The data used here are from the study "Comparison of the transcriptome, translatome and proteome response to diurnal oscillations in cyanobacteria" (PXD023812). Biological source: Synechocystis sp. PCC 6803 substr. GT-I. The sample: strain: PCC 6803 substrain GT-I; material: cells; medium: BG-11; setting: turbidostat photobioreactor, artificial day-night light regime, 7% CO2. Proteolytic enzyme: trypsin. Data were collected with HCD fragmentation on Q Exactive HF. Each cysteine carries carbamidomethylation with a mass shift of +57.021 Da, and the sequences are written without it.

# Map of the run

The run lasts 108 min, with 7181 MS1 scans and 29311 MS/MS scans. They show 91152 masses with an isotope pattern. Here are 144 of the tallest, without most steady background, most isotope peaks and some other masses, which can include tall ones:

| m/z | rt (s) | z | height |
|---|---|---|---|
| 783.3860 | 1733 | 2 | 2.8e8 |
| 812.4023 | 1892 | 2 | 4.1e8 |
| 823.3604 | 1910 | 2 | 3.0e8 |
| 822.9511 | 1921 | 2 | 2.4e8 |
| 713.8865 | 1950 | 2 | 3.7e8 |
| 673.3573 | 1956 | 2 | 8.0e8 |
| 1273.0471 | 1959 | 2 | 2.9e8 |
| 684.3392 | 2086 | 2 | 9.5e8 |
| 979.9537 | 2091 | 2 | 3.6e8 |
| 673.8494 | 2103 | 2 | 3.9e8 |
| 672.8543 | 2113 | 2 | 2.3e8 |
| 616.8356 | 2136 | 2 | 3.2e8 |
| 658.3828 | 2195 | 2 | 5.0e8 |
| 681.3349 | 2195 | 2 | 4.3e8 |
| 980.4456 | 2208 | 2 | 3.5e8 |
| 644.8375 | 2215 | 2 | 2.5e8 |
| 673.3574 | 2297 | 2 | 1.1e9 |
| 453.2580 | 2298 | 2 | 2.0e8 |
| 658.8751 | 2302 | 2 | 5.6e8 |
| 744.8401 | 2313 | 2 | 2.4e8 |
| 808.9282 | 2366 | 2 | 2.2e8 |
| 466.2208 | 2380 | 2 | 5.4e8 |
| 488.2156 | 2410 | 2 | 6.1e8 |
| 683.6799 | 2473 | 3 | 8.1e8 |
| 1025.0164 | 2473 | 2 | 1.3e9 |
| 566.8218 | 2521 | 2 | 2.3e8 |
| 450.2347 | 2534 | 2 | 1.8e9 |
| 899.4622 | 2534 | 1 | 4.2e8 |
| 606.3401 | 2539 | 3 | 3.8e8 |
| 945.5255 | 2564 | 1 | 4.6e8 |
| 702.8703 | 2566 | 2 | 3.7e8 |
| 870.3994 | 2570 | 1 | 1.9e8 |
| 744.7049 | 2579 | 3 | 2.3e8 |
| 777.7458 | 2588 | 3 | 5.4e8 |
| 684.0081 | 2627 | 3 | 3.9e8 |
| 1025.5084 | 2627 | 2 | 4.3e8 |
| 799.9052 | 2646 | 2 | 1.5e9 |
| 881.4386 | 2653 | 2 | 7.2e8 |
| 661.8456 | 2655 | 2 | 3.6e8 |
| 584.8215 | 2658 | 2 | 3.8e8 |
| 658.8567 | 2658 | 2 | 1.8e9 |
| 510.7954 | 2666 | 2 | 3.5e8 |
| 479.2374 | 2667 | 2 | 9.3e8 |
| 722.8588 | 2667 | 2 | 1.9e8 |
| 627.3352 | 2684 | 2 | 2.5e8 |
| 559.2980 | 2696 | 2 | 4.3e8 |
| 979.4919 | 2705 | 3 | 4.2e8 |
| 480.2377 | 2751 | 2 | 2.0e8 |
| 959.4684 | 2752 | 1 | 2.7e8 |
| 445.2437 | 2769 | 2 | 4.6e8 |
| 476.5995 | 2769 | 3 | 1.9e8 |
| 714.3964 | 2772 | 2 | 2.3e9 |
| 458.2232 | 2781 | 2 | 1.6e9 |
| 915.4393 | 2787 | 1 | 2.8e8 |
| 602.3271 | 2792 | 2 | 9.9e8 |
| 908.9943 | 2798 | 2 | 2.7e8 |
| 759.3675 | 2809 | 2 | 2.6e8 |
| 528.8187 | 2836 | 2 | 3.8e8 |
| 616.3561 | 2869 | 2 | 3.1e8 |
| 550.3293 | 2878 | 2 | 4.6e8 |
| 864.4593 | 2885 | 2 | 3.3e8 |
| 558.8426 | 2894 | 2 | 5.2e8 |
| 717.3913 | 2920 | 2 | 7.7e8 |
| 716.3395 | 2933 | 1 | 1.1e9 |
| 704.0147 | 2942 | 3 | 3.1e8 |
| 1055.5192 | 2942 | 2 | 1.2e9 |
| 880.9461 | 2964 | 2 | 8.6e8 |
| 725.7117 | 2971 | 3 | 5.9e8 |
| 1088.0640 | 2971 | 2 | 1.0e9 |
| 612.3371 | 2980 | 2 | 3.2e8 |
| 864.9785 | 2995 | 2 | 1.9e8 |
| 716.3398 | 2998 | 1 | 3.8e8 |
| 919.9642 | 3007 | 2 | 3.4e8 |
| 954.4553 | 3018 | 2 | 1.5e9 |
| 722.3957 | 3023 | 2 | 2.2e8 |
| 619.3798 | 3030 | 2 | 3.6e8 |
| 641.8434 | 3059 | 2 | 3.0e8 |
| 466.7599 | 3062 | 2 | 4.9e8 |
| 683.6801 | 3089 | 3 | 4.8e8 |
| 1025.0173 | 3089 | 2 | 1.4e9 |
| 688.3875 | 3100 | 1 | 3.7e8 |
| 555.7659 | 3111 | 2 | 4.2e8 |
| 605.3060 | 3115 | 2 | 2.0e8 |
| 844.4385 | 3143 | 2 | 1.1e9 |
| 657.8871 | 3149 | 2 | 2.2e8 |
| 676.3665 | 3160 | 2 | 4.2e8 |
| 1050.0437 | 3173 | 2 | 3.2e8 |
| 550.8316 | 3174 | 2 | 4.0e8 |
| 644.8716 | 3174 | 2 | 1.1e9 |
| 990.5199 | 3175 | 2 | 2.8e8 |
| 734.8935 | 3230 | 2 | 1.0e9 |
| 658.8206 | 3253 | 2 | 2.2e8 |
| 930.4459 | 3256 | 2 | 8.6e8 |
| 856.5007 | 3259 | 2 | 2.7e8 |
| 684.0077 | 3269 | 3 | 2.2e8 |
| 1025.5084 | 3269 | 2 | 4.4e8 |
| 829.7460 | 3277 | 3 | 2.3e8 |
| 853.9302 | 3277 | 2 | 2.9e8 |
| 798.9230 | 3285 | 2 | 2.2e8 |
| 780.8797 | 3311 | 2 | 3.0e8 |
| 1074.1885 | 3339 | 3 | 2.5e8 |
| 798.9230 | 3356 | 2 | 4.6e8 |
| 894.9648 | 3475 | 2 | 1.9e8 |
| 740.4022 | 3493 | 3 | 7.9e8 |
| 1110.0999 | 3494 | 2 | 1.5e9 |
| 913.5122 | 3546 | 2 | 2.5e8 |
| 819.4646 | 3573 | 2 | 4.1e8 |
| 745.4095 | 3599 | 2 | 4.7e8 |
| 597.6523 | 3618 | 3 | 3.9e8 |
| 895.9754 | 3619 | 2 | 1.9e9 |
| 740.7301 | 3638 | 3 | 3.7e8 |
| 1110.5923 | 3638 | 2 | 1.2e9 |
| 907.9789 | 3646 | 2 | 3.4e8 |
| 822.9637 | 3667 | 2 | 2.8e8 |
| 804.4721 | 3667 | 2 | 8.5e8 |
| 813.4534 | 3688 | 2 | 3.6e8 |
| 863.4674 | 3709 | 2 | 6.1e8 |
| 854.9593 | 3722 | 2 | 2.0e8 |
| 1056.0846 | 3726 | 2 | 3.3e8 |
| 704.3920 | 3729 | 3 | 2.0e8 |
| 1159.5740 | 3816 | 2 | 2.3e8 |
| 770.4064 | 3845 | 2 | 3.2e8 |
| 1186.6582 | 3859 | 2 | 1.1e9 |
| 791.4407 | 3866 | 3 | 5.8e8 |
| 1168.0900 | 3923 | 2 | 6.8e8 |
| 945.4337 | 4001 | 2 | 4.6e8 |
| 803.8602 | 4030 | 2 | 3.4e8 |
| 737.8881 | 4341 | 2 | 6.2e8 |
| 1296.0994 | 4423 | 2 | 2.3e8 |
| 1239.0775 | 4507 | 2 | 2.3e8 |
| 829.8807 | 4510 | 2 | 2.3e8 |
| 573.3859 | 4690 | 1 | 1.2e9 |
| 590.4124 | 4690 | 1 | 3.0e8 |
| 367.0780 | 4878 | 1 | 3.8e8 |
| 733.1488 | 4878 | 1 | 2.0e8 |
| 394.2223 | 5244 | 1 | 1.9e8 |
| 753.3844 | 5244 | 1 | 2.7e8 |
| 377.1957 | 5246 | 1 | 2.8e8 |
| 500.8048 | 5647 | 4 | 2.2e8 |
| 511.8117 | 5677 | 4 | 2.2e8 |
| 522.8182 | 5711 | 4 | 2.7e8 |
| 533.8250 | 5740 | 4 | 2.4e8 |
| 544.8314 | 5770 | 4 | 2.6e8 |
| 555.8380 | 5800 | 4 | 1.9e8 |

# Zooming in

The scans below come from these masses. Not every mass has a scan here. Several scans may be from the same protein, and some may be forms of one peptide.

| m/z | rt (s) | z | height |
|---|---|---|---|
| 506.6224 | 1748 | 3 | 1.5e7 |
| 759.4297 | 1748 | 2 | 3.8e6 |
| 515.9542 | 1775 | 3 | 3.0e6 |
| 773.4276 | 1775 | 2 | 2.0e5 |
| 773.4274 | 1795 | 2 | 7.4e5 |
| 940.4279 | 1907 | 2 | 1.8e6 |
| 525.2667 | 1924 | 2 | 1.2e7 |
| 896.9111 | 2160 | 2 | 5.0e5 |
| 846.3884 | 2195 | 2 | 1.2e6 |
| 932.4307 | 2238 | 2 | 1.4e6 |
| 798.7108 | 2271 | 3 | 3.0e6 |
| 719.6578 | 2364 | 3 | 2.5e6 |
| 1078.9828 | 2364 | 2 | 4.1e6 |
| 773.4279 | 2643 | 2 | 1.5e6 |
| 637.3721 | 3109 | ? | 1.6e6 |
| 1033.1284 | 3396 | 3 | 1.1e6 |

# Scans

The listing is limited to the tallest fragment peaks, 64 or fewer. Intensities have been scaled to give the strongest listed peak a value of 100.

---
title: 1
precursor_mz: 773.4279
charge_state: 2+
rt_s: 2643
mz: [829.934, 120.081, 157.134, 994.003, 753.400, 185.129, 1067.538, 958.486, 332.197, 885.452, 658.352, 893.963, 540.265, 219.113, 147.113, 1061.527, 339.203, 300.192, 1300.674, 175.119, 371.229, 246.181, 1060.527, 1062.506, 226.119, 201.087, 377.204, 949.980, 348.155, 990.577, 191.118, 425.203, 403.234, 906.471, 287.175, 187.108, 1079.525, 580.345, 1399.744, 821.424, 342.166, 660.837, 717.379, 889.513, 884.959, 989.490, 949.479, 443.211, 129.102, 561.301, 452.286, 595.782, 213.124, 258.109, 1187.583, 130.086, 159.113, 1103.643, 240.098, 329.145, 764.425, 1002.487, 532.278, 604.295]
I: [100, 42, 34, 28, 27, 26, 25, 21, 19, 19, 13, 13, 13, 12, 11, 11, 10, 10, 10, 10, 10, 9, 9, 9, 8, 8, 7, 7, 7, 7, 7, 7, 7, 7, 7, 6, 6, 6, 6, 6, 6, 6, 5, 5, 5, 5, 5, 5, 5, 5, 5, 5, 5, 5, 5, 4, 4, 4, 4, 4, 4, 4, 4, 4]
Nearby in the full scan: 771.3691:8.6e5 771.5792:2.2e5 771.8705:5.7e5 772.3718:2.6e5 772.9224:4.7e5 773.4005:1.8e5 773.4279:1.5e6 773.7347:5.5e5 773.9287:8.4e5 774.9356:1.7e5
Peptide matches: {"(+27.99)-IAETLTGSRETIVK": "about even, 50%", "IAET(+27.99)LTGSRETIVK": "less likely, 15%"}
From: Allophycocyanin alpha chain (apcA, Q01951), if the peptide is right
Interpreted peaks under the best match: 129.102 = y1-H2O, 130.086 = y1-NH3, 147.113 = y1, 185.129 = a2, 213.124 = b2, 246.181 = y2, 342.166 = b3, 425.203 = b4-H2O, 443.211 = b4, 764.425 = p-H2O++, 889.513 = y8, 1103.643 = y10, 1187.583 = b11, 1300.674 = b12, 1399.744 = b13

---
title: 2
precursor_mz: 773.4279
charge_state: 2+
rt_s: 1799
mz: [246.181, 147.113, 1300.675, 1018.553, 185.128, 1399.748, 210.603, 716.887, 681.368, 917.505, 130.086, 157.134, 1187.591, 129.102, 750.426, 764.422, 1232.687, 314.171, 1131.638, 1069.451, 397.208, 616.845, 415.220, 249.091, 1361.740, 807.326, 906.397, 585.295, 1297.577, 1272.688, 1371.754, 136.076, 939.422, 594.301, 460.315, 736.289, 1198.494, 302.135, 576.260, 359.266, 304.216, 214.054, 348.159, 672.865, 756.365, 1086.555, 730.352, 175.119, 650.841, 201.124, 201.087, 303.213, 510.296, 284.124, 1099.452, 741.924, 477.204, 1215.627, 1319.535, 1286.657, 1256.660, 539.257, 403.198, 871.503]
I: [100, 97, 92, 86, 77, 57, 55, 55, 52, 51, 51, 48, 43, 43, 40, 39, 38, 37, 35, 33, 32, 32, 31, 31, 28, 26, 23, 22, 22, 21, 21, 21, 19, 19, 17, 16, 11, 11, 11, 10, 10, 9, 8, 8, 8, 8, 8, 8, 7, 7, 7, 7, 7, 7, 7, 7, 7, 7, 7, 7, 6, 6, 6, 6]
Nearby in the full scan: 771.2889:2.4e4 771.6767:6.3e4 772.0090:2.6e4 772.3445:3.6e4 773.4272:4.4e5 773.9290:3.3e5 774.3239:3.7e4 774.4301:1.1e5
Peptide matches: {"IAETLTGS(+27.99)RETIVK": "more likely than not, 80%"}
From: Allophycocyanin alpha chain (apcA, Q01951), if the peptide is right
Interpreted peaks: 129.102 = y1-H2O, 130.086 = y1-NH3, 147.113 = y1, 157.134 = a2, 185.128 = b2, 201.087 = AE internal, 246.181 = y2, 284.124 = AET-H2O internal, 302.135 = AET internal, 314.171 = b3, 359.266 = y3, 397.208 = b4-H2O, 415.220 = b4, 460.315 = y4, 510.296 = b5-H2O, 585.295 = b11-H2O++, 594.301 = b11++, 616.845 = y11++, 650.841 = b12++, 681.368 = y12++, 716.887 = y13++, 764.422 = p-H2O++, 917.505 = y8, 1018.553 = y9, 1131.638 = y10, 1187.591 = b11, 1232.687 = y11, 1272.688 = a12, 1300.675 = b12, 1361.740 = y12, 1371.754 = a13, 1399.748 = b13

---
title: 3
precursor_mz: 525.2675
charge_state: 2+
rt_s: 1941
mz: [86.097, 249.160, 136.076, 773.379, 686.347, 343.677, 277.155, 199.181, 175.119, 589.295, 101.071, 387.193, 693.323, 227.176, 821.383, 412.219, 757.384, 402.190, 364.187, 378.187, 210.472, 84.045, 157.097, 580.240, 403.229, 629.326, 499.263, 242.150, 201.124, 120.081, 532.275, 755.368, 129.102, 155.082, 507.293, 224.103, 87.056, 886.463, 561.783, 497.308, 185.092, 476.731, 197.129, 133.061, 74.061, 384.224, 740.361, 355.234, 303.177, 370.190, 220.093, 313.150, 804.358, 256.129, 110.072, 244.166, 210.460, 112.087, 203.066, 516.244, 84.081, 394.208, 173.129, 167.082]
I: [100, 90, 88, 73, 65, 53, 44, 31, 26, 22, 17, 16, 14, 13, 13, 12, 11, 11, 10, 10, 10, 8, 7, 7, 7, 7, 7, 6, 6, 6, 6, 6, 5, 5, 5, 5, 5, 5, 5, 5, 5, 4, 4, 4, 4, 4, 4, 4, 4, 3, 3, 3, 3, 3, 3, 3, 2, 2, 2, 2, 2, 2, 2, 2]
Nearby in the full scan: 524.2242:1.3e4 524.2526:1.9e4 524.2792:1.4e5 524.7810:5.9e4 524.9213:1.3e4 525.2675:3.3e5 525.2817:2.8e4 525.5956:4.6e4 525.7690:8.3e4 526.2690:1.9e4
Peptide matches: {"YLSPGELDR": "almost certain, 99%"}
From: Allophycocyanin alpha chain (apcA, Q01951)
Interpreted peaks: 84.045 = E-H2O immonium, 86.097 = L/I immonium, 112.087 = R-NH3 immonium, 136.076 = Y immonium, 155.082 = PG internal, 157.097 = SP-CO internal, 167.082 = SP-H2O internal, 173.129 = LS-CO internal, 175.119 = y1, 185.092 = SP internal, 201.124 = LS internal, 249.160 = a2, 277.155 = b2, 343.677 = y6++, 364.187 = b3, 378.187 = y7-H2O++, 387.193 = y7++, 403.229 = y3, 532.275 = y4, 589.295 = y5, 686.347 = y6, 755.368 = y7-H2O, 773.379 = y7, 886.463 = y8

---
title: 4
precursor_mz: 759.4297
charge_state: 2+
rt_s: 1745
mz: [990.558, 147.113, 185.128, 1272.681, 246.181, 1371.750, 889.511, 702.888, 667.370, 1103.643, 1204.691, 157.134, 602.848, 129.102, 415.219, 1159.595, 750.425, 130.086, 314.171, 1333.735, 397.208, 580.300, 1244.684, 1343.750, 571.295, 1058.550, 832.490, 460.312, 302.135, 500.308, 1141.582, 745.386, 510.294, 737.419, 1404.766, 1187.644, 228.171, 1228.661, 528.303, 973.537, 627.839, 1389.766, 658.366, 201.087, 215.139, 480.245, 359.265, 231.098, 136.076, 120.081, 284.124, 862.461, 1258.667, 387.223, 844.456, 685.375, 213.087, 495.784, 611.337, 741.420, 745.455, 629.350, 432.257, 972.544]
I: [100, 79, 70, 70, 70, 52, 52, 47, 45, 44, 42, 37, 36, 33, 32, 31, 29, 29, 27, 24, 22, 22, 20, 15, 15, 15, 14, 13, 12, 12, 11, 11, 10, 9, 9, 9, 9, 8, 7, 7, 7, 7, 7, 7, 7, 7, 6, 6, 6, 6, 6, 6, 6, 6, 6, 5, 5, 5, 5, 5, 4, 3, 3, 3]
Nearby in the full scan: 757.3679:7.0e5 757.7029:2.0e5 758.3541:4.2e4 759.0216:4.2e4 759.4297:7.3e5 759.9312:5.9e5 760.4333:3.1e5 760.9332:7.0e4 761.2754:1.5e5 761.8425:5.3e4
Peptide matches: {"IAETLTGSRETIVK": "almost certain, 99%"}
From: Allophycocyanin alpha chain (apcA, Q01951)
Interpreted peaks: 129.102 = y1-H2O, 130.086 = y1-NH3, 147.113 = y1, 157.134 = a2, 185.128 = b2, 201.087 = AE internal, 213.087 = ET-H2O internal, 215.139 = TL internal, 228.171 = y2-H2O, 231.098 = ET internal, 246.181 = y2, 284.124 = AET-H2O internal, 302.135 = AET internal, 314.171 = b3, 359.265 = y3, 387.223 = a4, 397.208 = b4-H2O, 415.219 = b4, 460.312 = y4, 495.784 = y9++, 500.308 = a5, 510.294 = b5-H2O, 528.303 = b5, 571.295 = b11-H2O++, 580.300 = b11++, 602.848 = y11++, 611.337 = b6-H2O, 627.839 = b12-H2O++, 629.350 = b6, 658.366 = y12-H2O++, 667.370 = y12++, 702.888 = y13++, 745.455 = y6, 750.425 = p-H2O++, 832.490 = y7, 889.511 = y8, 972.544 = y9-H2O, 973.537 = y9-NH3, 990.558 = y9, 1058.550 = b10, 1103.643 = y10, 1141.582 = b11-H2O, 1159.595 = b11, 1204.691 = y11, 1244.684 = a12, 1272.681 = b12, 1333.735 = y12, 1343.750 = a13, 1371.750 = b13, 1404.766 = y13

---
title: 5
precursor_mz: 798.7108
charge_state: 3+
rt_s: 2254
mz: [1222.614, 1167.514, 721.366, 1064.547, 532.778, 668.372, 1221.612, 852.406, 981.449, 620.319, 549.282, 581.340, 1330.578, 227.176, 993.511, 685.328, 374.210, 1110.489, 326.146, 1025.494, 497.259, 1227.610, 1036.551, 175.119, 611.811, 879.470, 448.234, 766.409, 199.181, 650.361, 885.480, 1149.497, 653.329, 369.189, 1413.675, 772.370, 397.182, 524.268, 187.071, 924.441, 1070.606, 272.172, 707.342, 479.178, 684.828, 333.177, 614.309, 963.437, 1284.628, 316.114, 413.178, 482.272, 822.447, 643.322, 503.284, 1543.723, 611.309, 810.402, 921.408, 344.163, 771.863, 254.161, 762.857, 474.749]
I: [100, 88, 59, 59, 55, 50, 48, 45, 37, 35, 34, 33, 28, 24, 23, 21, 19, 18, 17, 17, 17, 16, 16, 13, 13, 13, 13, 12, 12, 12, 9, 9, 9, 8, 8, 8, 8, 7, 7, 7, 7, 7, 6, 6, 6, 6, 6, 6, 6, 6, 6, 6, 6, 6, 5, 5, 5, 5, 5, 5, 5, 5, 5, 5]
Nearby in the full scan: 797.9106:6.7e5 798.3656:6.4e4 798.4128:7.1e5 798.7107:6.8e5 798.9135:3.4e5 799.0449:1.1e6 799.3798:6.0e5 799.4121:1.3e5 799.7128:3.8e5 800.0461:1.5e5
Peptide matches: {"RPDIVSPGGNAYGEEMTATCLR": "almost certain, 99%"}
From: Allophycocyanin alpha chain (apcA, Q01951)
Interpreted peaks: 175.119 = y1, 187.071 = GE internal, 254.161 = b2, 316.114 = GEE internal, 326.146 = PGGN internal, 369.189 = b3, 374.210 = b7-H2O++, 397.182 = PGGNA internal, 448.234 = y3, 479.178 = YGEE internal, 482.272 = b4, 497.259 = b10++, 524.268 = b11-NH3++, 532.778 = b11++, 549.282 = y4, 581.340 = b5, 614.309 = b12++, 620.319 = y5, 650.361 = b6-H2O, 668.372 = b6, 707.342 = b14++, 721.366 = y6, 762.857 = b15-H2O++, 771.863 = b15++, 772.370 = b15++ isotope, 822.447 = b8, 852.406 = y7, 879.470 = b9, 963.437 = y8-H2O, 981.449 = y8, 993.511 = b10, 1036.551 = a11, 1064.547 = b11, 1110.489 = y9, 1149.497 = y10-H2O, 1167.514 = y10, 1227.610 = b12, 1284.628 = b13, 1330.578 = y11, 1413.675 = b14
Looks chimeric with: ILM(+15.99)PVTNSGYGIGEK (2+, m/z 797.91): 227.176 = b2, 333.177 = y3, 503.284 = y5, 810.402 = y8, 924.441 = y9, 1025.494 = y10, 1221.612 = y12

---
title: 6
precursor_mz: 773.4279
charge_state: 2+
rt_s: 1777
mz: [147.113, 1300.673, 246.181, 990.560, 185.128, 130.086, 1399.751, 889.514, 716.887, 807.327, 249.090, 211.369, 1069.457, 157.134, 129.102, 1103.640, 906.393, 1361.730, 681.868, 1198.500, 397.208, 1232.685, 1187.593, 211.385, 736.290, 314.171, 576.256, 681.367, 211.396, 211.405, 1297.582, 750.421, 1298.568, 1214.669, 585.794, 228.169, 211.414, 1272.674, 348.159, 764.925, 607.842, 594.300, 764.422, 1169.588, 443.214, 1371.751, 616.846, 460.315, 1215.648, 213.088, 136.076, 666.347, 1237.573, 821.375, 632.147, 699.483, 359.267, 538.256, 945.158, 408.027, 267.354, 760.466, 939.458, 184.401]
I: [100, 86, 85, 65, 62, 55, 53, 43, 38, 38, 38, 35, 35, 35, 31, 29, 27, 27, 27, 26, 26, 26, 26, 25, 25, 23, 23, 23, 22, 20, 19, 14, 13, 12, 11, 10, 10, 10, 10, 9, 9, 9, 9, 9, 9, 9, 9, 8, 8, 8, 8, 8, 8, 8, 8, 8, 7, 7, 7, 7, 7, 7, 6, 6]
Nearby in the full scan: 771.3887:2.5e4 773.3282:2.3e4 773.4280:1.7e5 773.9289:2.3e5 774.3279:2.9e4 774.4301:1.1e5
Against scan 4, the neutral mass is about 28.00 Da heavier. Recurring here: scan 4's b3, y1, y2, y3, y4, y8, y9 and y10. Shifted by that mass, divided by the ion's charge: scan 4's b4 to 443.214, b11 to 1187.593, b11++ to 594.300, b12 to 1300.673, b13 to 1399.751.
Peptide matches: {"IAET(+27.99)LTGSRETIVK": "highly likely, 90%"}
From: Allophycocyanin alpha chain (apcA, Q01951)
Interpreted peaks: 129.102 = y1-H2O, 130.086 = y1-NH3, 147.113 = y1, 157.134 = a2, 185.128 = b2, 228.169 = y2-H2O, 246.181 = y2, 314.171 = b3, 359.267 = y3, 443.214 = b4, 460.315 = y4, 585.794 = b11-NH3++, 594.300 = b11++, 607.842 = y11-H2O++, 616.846 = y11++, 681.367 = y12++, 681.868 = y12++ isotope, 716.887 = y13++, 764.422 = p-H2O++, 764.925 = p-NH3++, 889.514 = y8, 990.560 = y9, 1103.640 = y10, 1169.588 = b11-H2O, 1187.593 = b11, 1214.669 = y11-H2O, 1215.648 = y11-NH3, 1232.685 = y11, 1272.674 = a12, 1300.673 = b12, 1361.730 = y12, 1371.751 = a13, 1399.751 = b13

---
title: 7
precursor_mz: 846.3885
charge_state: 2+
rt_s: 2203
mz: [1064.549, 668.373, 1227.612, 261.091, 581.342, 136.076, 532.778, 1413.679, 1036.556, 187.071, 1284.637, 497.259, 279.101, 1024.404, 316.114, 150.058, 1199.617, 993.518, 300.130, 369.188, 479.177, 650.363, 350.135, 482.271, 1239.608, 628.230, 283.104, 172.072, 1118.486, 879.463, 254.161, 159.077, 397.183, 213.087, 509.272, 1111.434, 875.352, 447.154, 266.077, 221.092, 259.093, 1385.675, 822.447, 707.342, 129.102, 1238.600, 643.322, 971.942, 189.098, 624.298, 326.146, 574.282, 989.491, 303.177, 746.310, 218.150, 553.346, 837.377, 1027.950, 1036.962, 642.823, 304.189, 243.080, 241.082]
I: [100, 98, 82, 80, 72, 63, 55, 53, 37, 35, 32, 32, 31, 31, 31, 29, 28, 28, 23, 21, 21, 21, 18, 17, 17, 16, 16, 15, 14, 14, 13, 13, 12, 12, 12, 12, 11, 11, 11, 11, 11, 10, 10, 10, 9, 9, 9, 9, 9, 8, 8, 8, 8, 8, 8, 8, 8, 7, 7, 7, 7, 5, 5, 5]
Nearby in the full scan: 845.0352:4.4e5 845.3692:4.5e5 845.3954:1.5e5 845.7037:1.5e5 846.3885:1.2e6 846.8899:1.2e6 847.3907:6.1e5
Compared with scan 5, this peptide measures about 702.35 Da lighter. Recurring here: that scan's b10, b10++, b11, b11++, b12, b13, b14 and b14++. Shifted by that mass: scan 5's y7 to 150.058 (y1 here), y8 to 279.101 (y2 here), y11 to 628.230 (y5 here).
Peptide matches: {"RPDIVSPGGNAYGEEM": "almost certain, 99%"}
From: Allophycocyanin alpha chain (apcA, Q01951)
Interpreted peaks: 136.076 = Y immonium, 150.058 = y1, 159.077 = GE-CO internal, 172.072 = GN internal, 187.071 = GE internal, 213.087 = PD internal, 221.092 = YG internal, 241.082 = EE-H2O internal, 254.161 = b2, 259.093 = EE internal, 261.091 = y2-H2O, 279.101 = y2, 300.130 = GGNA internal, 316.114 = GEE internal, 326.146 = PGGN internal, 350.135 = YGE internal, 369.188 = b3, 397.183 = PGGNA internal, 447.154 = y4-H2O, 479.177 = YGEE internal, 482.271 = b4, 497.259 = b10++, 532.778 = b11++, 553.346 = a5, 581.342 = b5, 628.230 = y5, 642.823 = b13++, 643.322 = b13++ isotope, 650.363 = b6-H2O, 668.373 = b6, 707.342 = b14++, 822.447 = b8, 837.377 = p-H2O++, 879.463 = b9, 993.518 = b10, 1024.404 = y10, 1036.556 = a11, 1064.549 = b11, 1111.434 = y11, 1199.617 = a12, 1227.612 = b12, 1284.637 = b13, 1385.675 = a14, 1413.679 = b14

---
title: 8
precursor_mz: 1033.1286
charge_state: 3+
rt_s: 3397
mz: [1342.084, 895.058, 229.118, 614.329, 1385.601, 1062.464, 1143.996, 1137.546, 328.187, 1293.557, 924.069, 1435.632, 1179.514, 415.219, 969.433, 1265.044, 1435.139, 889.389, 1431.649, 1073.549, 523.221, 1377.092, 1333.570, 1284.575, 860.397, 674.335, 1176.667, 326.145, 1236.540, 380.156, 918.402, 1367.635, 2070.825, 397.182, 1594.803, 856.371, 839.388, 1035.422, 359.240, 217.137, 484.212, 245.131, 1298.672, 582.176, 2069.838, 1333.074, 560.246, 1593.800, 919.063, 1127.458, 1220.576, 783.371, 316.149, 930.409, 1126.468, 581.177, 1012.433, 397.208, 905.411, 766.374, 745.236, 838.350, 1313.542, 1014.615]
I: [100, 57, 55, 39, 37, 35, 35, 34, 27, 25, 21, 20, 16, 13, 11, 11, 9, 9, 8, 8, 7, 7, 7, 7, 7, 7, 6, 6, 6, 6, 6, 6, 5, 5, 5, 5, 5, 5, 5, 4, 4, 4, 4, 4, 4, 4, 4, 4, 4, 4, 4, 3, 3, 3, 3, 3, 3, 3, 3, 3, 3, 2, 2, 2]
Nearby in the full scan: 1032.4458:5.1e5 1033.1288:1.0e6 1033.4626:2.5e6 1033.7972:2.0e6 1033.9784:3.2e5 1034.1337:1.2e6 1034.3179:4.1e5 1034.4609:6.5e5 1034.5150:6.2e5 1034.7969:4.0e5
Peptide matches: {"DIVSPGGNAYGEEMTATCLRDMDYYLR": "almost certain, 99%"}
From: Allophycocyanin alpha chain (apcA, Q01951)
Interpreted peaks: 229.118 = b2, 326.145 = PGGN internal, 328.187 = b3, 397.182 = PGGNA internal, 397.208 = b4-H2O, 415.219 = b4, 560.246 = PGGNAY internal, 614.329 = y4, 839.388 = y13++, 860.397 = y6, 924.069 = y24+++, 969.433 = y15++, 1062.464 = y17++, 1143.996 = y18++, 1179.514 = y19++, 1236.540 = y20++, 1265.044 = y21++, 1293.557 = y22++, 1333.074 = y23-H2O++, 1333.570 = y23-NH3++, 1342.084 = y23++, 1377.092 = y24-NH3++, 1385.601 = y24++, 1435.139 = y25++, 1435.632 = y25++ isotope

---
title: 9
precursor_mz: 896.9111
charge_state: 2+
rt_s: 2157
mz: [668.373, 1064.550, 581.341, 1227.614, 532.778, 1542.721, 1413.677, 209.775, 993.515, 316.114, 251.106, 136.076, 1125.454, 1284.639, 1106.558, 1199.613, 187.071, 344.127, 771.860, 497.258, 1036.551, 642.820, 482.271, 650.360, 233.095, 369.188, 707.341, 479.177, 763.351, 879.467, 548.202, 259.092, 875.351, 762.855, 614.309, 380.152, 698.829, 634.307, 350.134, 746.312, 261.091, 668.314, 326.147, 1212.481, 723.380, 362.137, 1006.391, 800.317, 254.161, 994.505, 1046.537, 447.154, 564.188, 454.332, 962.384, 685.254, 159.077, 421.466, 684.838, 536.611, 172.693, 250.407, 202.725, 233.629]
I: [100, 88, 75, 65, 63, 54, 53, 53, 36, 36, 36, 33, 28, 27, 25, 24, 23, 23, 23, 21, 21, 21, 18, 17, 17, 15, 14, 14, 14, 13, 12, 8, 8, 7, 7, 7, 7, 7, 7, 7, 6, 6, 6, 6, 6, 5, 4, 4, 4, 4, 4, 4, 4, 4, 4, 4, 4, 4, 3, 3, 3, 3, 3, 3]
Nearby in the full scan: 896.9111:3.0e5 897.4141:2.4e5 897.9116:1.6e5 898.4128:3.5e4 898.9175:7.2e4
Relative to scan 7, the neutral mass is about 101.05 Da heavier. The peaks in common include scan 7's b10++, b11, b11++, b12, b13, b13++, b14 and b14++. Moved by the same mass: scan 7's y1 to 251.106 (y2 here), y2 to 380.152 (y3 here), y10 to 1125.454 (y11 here), y11 to 1212.481 (y12 here).
Peptide matches: {"RPDIVSPGGNAYGEEMT": "almost certain, 99%"}
From: Allophycocyanin alpha chain (apcA, Q01951)
Interpreted peaks: 136.076 = Y immonium, 159.077 = GE-CO internal, 187.071 = GE internal, 233.095 = y2-H2O, 251.106 = y2, 254.161 = b2, 259.092 = EE internal, 261.091 = EM internal, 316.114 = GEE internal, 326.147 = PGGN internal, 350.134 = YGE internal, 362.137 = y3-H2O, 369.188 = b3, 380.152 = y3, 447.154 = GEEM internal, 479.177 = YGEE internal, 482.271 = b4, 497.258 = b10++, 532.778 = b11++, 548.202 = y5-H2O, 581.341 = b5, 614.309 = b12++, 634.307 = b13-NH3++, 642.820 = b13++, 650.360 = b6-H2O, 668.373 = b6, 698.829 = b14-NH3++, 707.341 = b14++, 762.855 = b15-H2O++, 763.351 = b15-NH3++, 771.860 = b15++, 800.317 = y7, 879.467 = b9, 993.515 = b10, 1036.551 = a11, 1046.537 = b11-H2O, 1064.550 = b11, 1125.454 = y11, 1199.613 = a12, 1212.481 = y12, 1227.614 = b12, 1284.639 = b13, 1413.677 = b14, 1542.721 = b15

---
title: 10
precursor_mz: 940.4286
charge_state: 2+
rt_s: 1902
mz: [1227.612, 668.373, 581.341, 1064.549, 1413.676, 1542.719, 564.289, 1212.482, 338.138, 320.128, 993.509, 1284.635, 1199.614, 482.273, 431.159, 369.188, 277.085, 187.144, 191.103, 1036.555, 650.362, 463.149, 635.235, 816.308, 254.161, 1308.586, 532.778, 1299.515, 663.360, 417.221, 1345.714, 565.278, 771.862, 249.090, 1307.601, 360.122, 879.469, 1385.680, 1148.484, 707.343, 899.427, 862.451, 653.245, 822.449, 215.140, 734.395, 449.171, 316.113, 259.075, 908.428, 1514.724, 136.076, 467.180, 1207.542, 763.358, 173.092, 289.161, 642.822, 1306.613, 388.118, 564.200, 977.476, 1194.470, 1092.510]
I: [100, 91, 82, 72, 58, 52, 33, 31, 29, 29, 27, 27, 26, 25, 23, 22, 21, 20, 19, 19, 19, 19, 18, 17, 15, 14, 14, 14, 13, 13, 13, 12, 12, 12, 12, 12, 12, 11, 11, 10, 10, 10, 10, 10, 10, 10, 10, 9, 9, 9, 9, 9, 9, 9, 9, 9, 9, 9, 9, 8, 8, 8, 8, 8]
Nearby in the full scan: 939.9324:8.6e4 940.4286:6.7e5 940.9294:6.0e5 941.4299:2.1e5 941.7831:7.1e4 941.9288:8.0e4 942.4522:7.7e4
Compared with scan 9, this peptide measures about 87.03 Da heavier. Recurring here: scan 9's b11++, b12, b13, b13++, b14, b14++, b15 and b15++. Moved by the same mass: that scan's y2 to 338.138 (y3 here), y3 to 467.180 (y4 here), y11 to 1212.482 (y12 here), y12 to 1299.515 (y13 here).
Peptide matches: {"RPDIVSPGGNAYGEEM(+15.99)TA": "almost certain, 99%"}
From: Allophycocyanin alpha chain (apcA, Q01951)
Interpreted peaks: 136.076 = Y immonium, 173.092 = y2-H2O, 191.103 = y2, 249.090 = M(+15.99)T internal, 254.161 = b2, 259.075 = EM(+15.99)-H2O internal, 277.085 = EM(+15.99) internal, 316.113 = GEE internal, 320.128 = y3-H2O, 338.138 = y3, 369.188 = b3, 449.171 = y4-H2O, 463.149 = GEEM(+15.99) internal, 467.180 = y4, 482.273 = b4, 532.778 = b11++, 581.341 = b5, 635.235 = y6-H2O, 642.822 = b13++, 650.362 = b6-H2O, 653.245 = y6, 668.373 = b6, 707.343 = b14++, 771.862 = b15++, 816.308 = y7, 822.449 = b8, 879.469 = b9, 908.428 = p-CH4SO++, 993.509 = b10, 1036.555 = a11, 1064.549 = b11, 1148.484 = y12-CH4SO, 1194.470 = y12-H2O, 1199.614 = a12, 1212.482 = y12, 1227.612 = b12, 1284.635 = b13, 1299.515 = y13, 1385.680 = a14, 1413.676 = b14, 1514.724 = a15, 1542.719 = b15

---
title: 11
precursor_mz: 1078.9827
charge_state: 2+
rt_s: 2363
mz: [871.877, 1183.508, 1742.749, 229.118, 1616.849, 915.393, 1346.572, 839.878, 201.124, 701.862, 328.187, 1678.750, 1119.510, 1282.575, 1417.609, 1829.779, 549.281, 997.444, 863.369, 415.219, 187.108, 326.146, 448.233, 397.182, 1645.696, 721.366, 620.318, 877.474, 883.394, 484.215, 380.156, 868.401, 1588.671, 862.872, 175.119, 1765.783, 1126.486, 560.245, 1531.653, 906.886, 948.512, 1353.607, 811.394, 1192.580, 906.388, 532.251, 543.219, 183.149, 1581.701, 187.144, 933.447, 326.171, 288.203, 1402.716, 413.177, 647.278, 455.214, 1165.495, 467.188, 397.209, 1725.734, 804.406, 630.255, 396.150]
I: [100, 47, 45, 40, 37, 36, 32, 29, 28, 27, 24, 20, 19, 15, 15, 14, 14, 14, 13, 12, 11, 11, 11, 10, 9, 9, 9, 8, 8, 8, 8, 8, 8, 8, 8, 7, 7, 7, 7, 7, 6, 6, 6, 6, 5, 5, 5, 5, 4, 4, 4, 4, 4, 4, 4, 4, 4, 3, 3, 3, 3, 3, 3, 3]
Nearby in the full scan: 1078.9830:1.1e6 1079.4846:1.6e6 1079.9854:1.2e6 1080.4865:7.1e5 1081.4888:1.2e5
Against scan 5, the neutral mass is about 237.16 Da lighter. Recurring here: that scan's y1, y3, y4, y5 and y6.
Peptide matches: {"DIVSPGGNAYGEEM(+15.99)TATCLR": "almost certain, 99%"}
From: Allophycocyanin alpha chain (apcA, Q01951)
Interpreted peaks: 175.119 = y1, 187.108 = VS internal, 201.124 = a2, 229.118 = b2, 288.203 = y2, 326.146 = PGGN internal, 328.187 = b3, 397.182 = PGGNA internal, 397.209 = b4-H2O, 415.219 = b4, 448.233 = y3, 532.251 = y4-NH3, 549.281 = y4, 560.245 = PGGNAY internal, 620.318 = y5, 721.366 = y6, 804.406 = y7-CH4SO, 811.394 = b9, 839.878 = y16-CH4SO++, 862.872 = y16-H2O++, 863.369 = y16-NH3++, 868.401 = y7, 871.877 = y16++, 883.394 = y17-CH4SO++, 906.388 = y17-H2O++, 906.886 = y17-NH3++, 915.393 = y17++, 933.447 = y8-CH4SO, 997.444 = y8, 1119.510 = y10-CH4SO, 1126.486 = y9, 1165.495 = y10-H2O, 1183.508 = y10, 1282.575 = y11-CH4SO, 1346.572 = y11, 1353.607 = y12-CH4SO, 1417.609 = y12, 1531.653 = y13, 1581.701 = y15-CH4SO, 1588.671 = y14, 1645.696 = y15, 1678.750 = y16-CH4SO, 1725.734 = y16-NH3, 1742.749 = y16, 1765.783 = y17-CH4SO, 1829.779 = y17

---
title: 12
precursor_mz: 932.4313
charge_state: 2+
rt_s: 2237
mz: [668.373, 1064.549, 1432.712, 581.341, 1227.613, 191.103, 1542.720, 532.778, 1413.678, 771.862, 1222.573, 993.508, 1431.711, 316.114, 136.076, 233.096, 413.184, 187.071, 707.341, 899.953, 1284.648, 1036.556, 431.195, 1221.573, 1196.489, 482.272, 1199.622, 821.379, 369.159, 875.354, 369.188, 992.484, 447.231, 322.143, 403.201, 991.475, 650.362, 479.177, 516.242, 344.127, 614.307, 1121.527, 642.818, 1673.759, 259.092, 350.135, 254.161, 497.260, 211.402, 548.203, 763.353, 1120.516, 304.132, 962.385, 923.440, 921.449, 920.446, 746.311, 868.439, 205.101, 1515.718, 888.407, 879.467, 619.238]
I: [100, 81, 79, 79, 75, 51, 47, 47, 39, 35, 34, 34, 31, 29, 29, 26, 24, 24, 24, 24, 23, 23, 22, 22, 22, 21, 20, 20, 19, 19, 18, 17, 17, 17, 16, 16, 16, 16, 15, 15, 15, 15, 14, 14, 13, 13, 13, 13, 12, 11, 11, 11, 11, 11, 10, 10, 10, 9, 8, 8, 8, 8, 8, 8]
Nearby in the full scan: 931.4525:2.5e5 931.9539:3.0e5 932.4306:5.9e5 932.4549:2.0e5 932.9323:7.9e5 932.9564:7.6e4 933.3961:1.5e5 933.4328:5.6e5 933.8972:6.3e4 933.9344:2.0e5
Compared with scan 10, this peptide measures about 15.99 Da lighter. Shared peaks include scan 10's b11++, b12, b13++, b14, b14++, b15, b15++ and y2. Moved by the same mass: scan 10's y3 to 322.143, y12 to 1196.489.
Peptide matches: {"RPDIVSPGGNAYGEEMTA": "almost certain, 99%"}
From: Allophycocyanin alpha chain (apcA, Q01951)
Interpreted peaks: 136.076 = Y immonium, 187.071 = GE internal, 191.103 = y2, 205.101 = MT-CO internal, 233.096 = MT internal, 254.161 = b2, 259.092 = EE internal, 304.132 = y3-H2O, 316.114 = GEE internal, 322.143 = y3, 350.135 = YGE internal, 369.188 = b3, 479.177 = YGEE internal, 482.272 = b4, 497.260 = b10++, 532.778 = b11++, 581.341 = b5, 614.307 = b12++, 619.238 = y6-H2O, 642.818 = b13++, 650.362 = b6-H2O, 668.373 = b6, 707.341 = b14++, 763.353 = b15-NH3++, 771.862 = b15++, 879.467 = b9, 993.508 = b10, 1036.556 = a11, 1064.549 = b11, 1196.489 = y12, 1199.622 = a12, 1227.613 = b12, 1413.678 = b14, 1542.720 = b15, 1673.759 = b16

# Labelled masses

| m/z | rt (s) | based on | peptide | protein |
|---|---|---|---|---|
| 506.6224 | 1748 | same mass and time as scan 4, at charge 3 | IAETLTGSRETIVK | apcA |
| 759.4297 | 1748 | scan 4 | IAETLTGSRETIVK | apcA |
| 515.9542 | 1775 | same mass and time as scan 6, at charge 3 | IAET(+27.99)LTGSRETIVK | apcA |
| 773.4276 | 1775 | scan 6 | IAET(+27.99)LTGSRETIVK | apcA |
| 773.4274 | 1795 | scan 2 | IAETLTGS(+27.99)RETIVK (uncertain) | apcA, if the peptide is right |
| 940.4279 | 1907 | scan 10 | RPDIVSPGGNAYGEEM(+15.99)TA | apcA |
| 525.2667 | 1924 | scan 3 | YLSPGELDR | apcA |
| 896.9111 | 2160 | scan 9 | RPDIVSPGGNAYGEEMT | apcA |
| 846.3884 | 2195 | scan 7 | RPDIVSPGGNAYGEEM | apcA |
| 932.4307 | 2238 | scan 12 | RPDIVSPGGNAYGEEMTA | apcA |
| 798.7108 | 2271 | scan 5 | RPDIVSPGGNAYGEEMTATCLR | apcA |
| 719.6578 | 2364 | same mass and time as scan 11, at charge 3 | DIVSPGGNAYGEEM(+15.99)TATCLR | apcA |
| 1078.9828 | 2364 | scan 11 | DIVSPGGNAYGEEM(+15.99)TATCLR | apcA |
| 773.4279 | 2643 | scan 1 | (+27.99)-IAETLTGSRETIVK (only a guess) | apcA, if the peptide is right |
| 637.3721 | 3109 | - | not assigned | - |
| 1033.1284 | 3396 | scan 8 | DIVSPGGNAYGEEMTATCLRDMDYYLR | apcA |

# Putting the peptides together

- Scans 3, 4, 5, 6, 7, 8, 9, 10, 11 and 12: 8 peptides of Allophycocyanin alpha chain (apcA, Q01951). These scans cover residues 17-25, 39-52 and 62-90 of its 161 residues. Scans 1 and 2 may belong here too.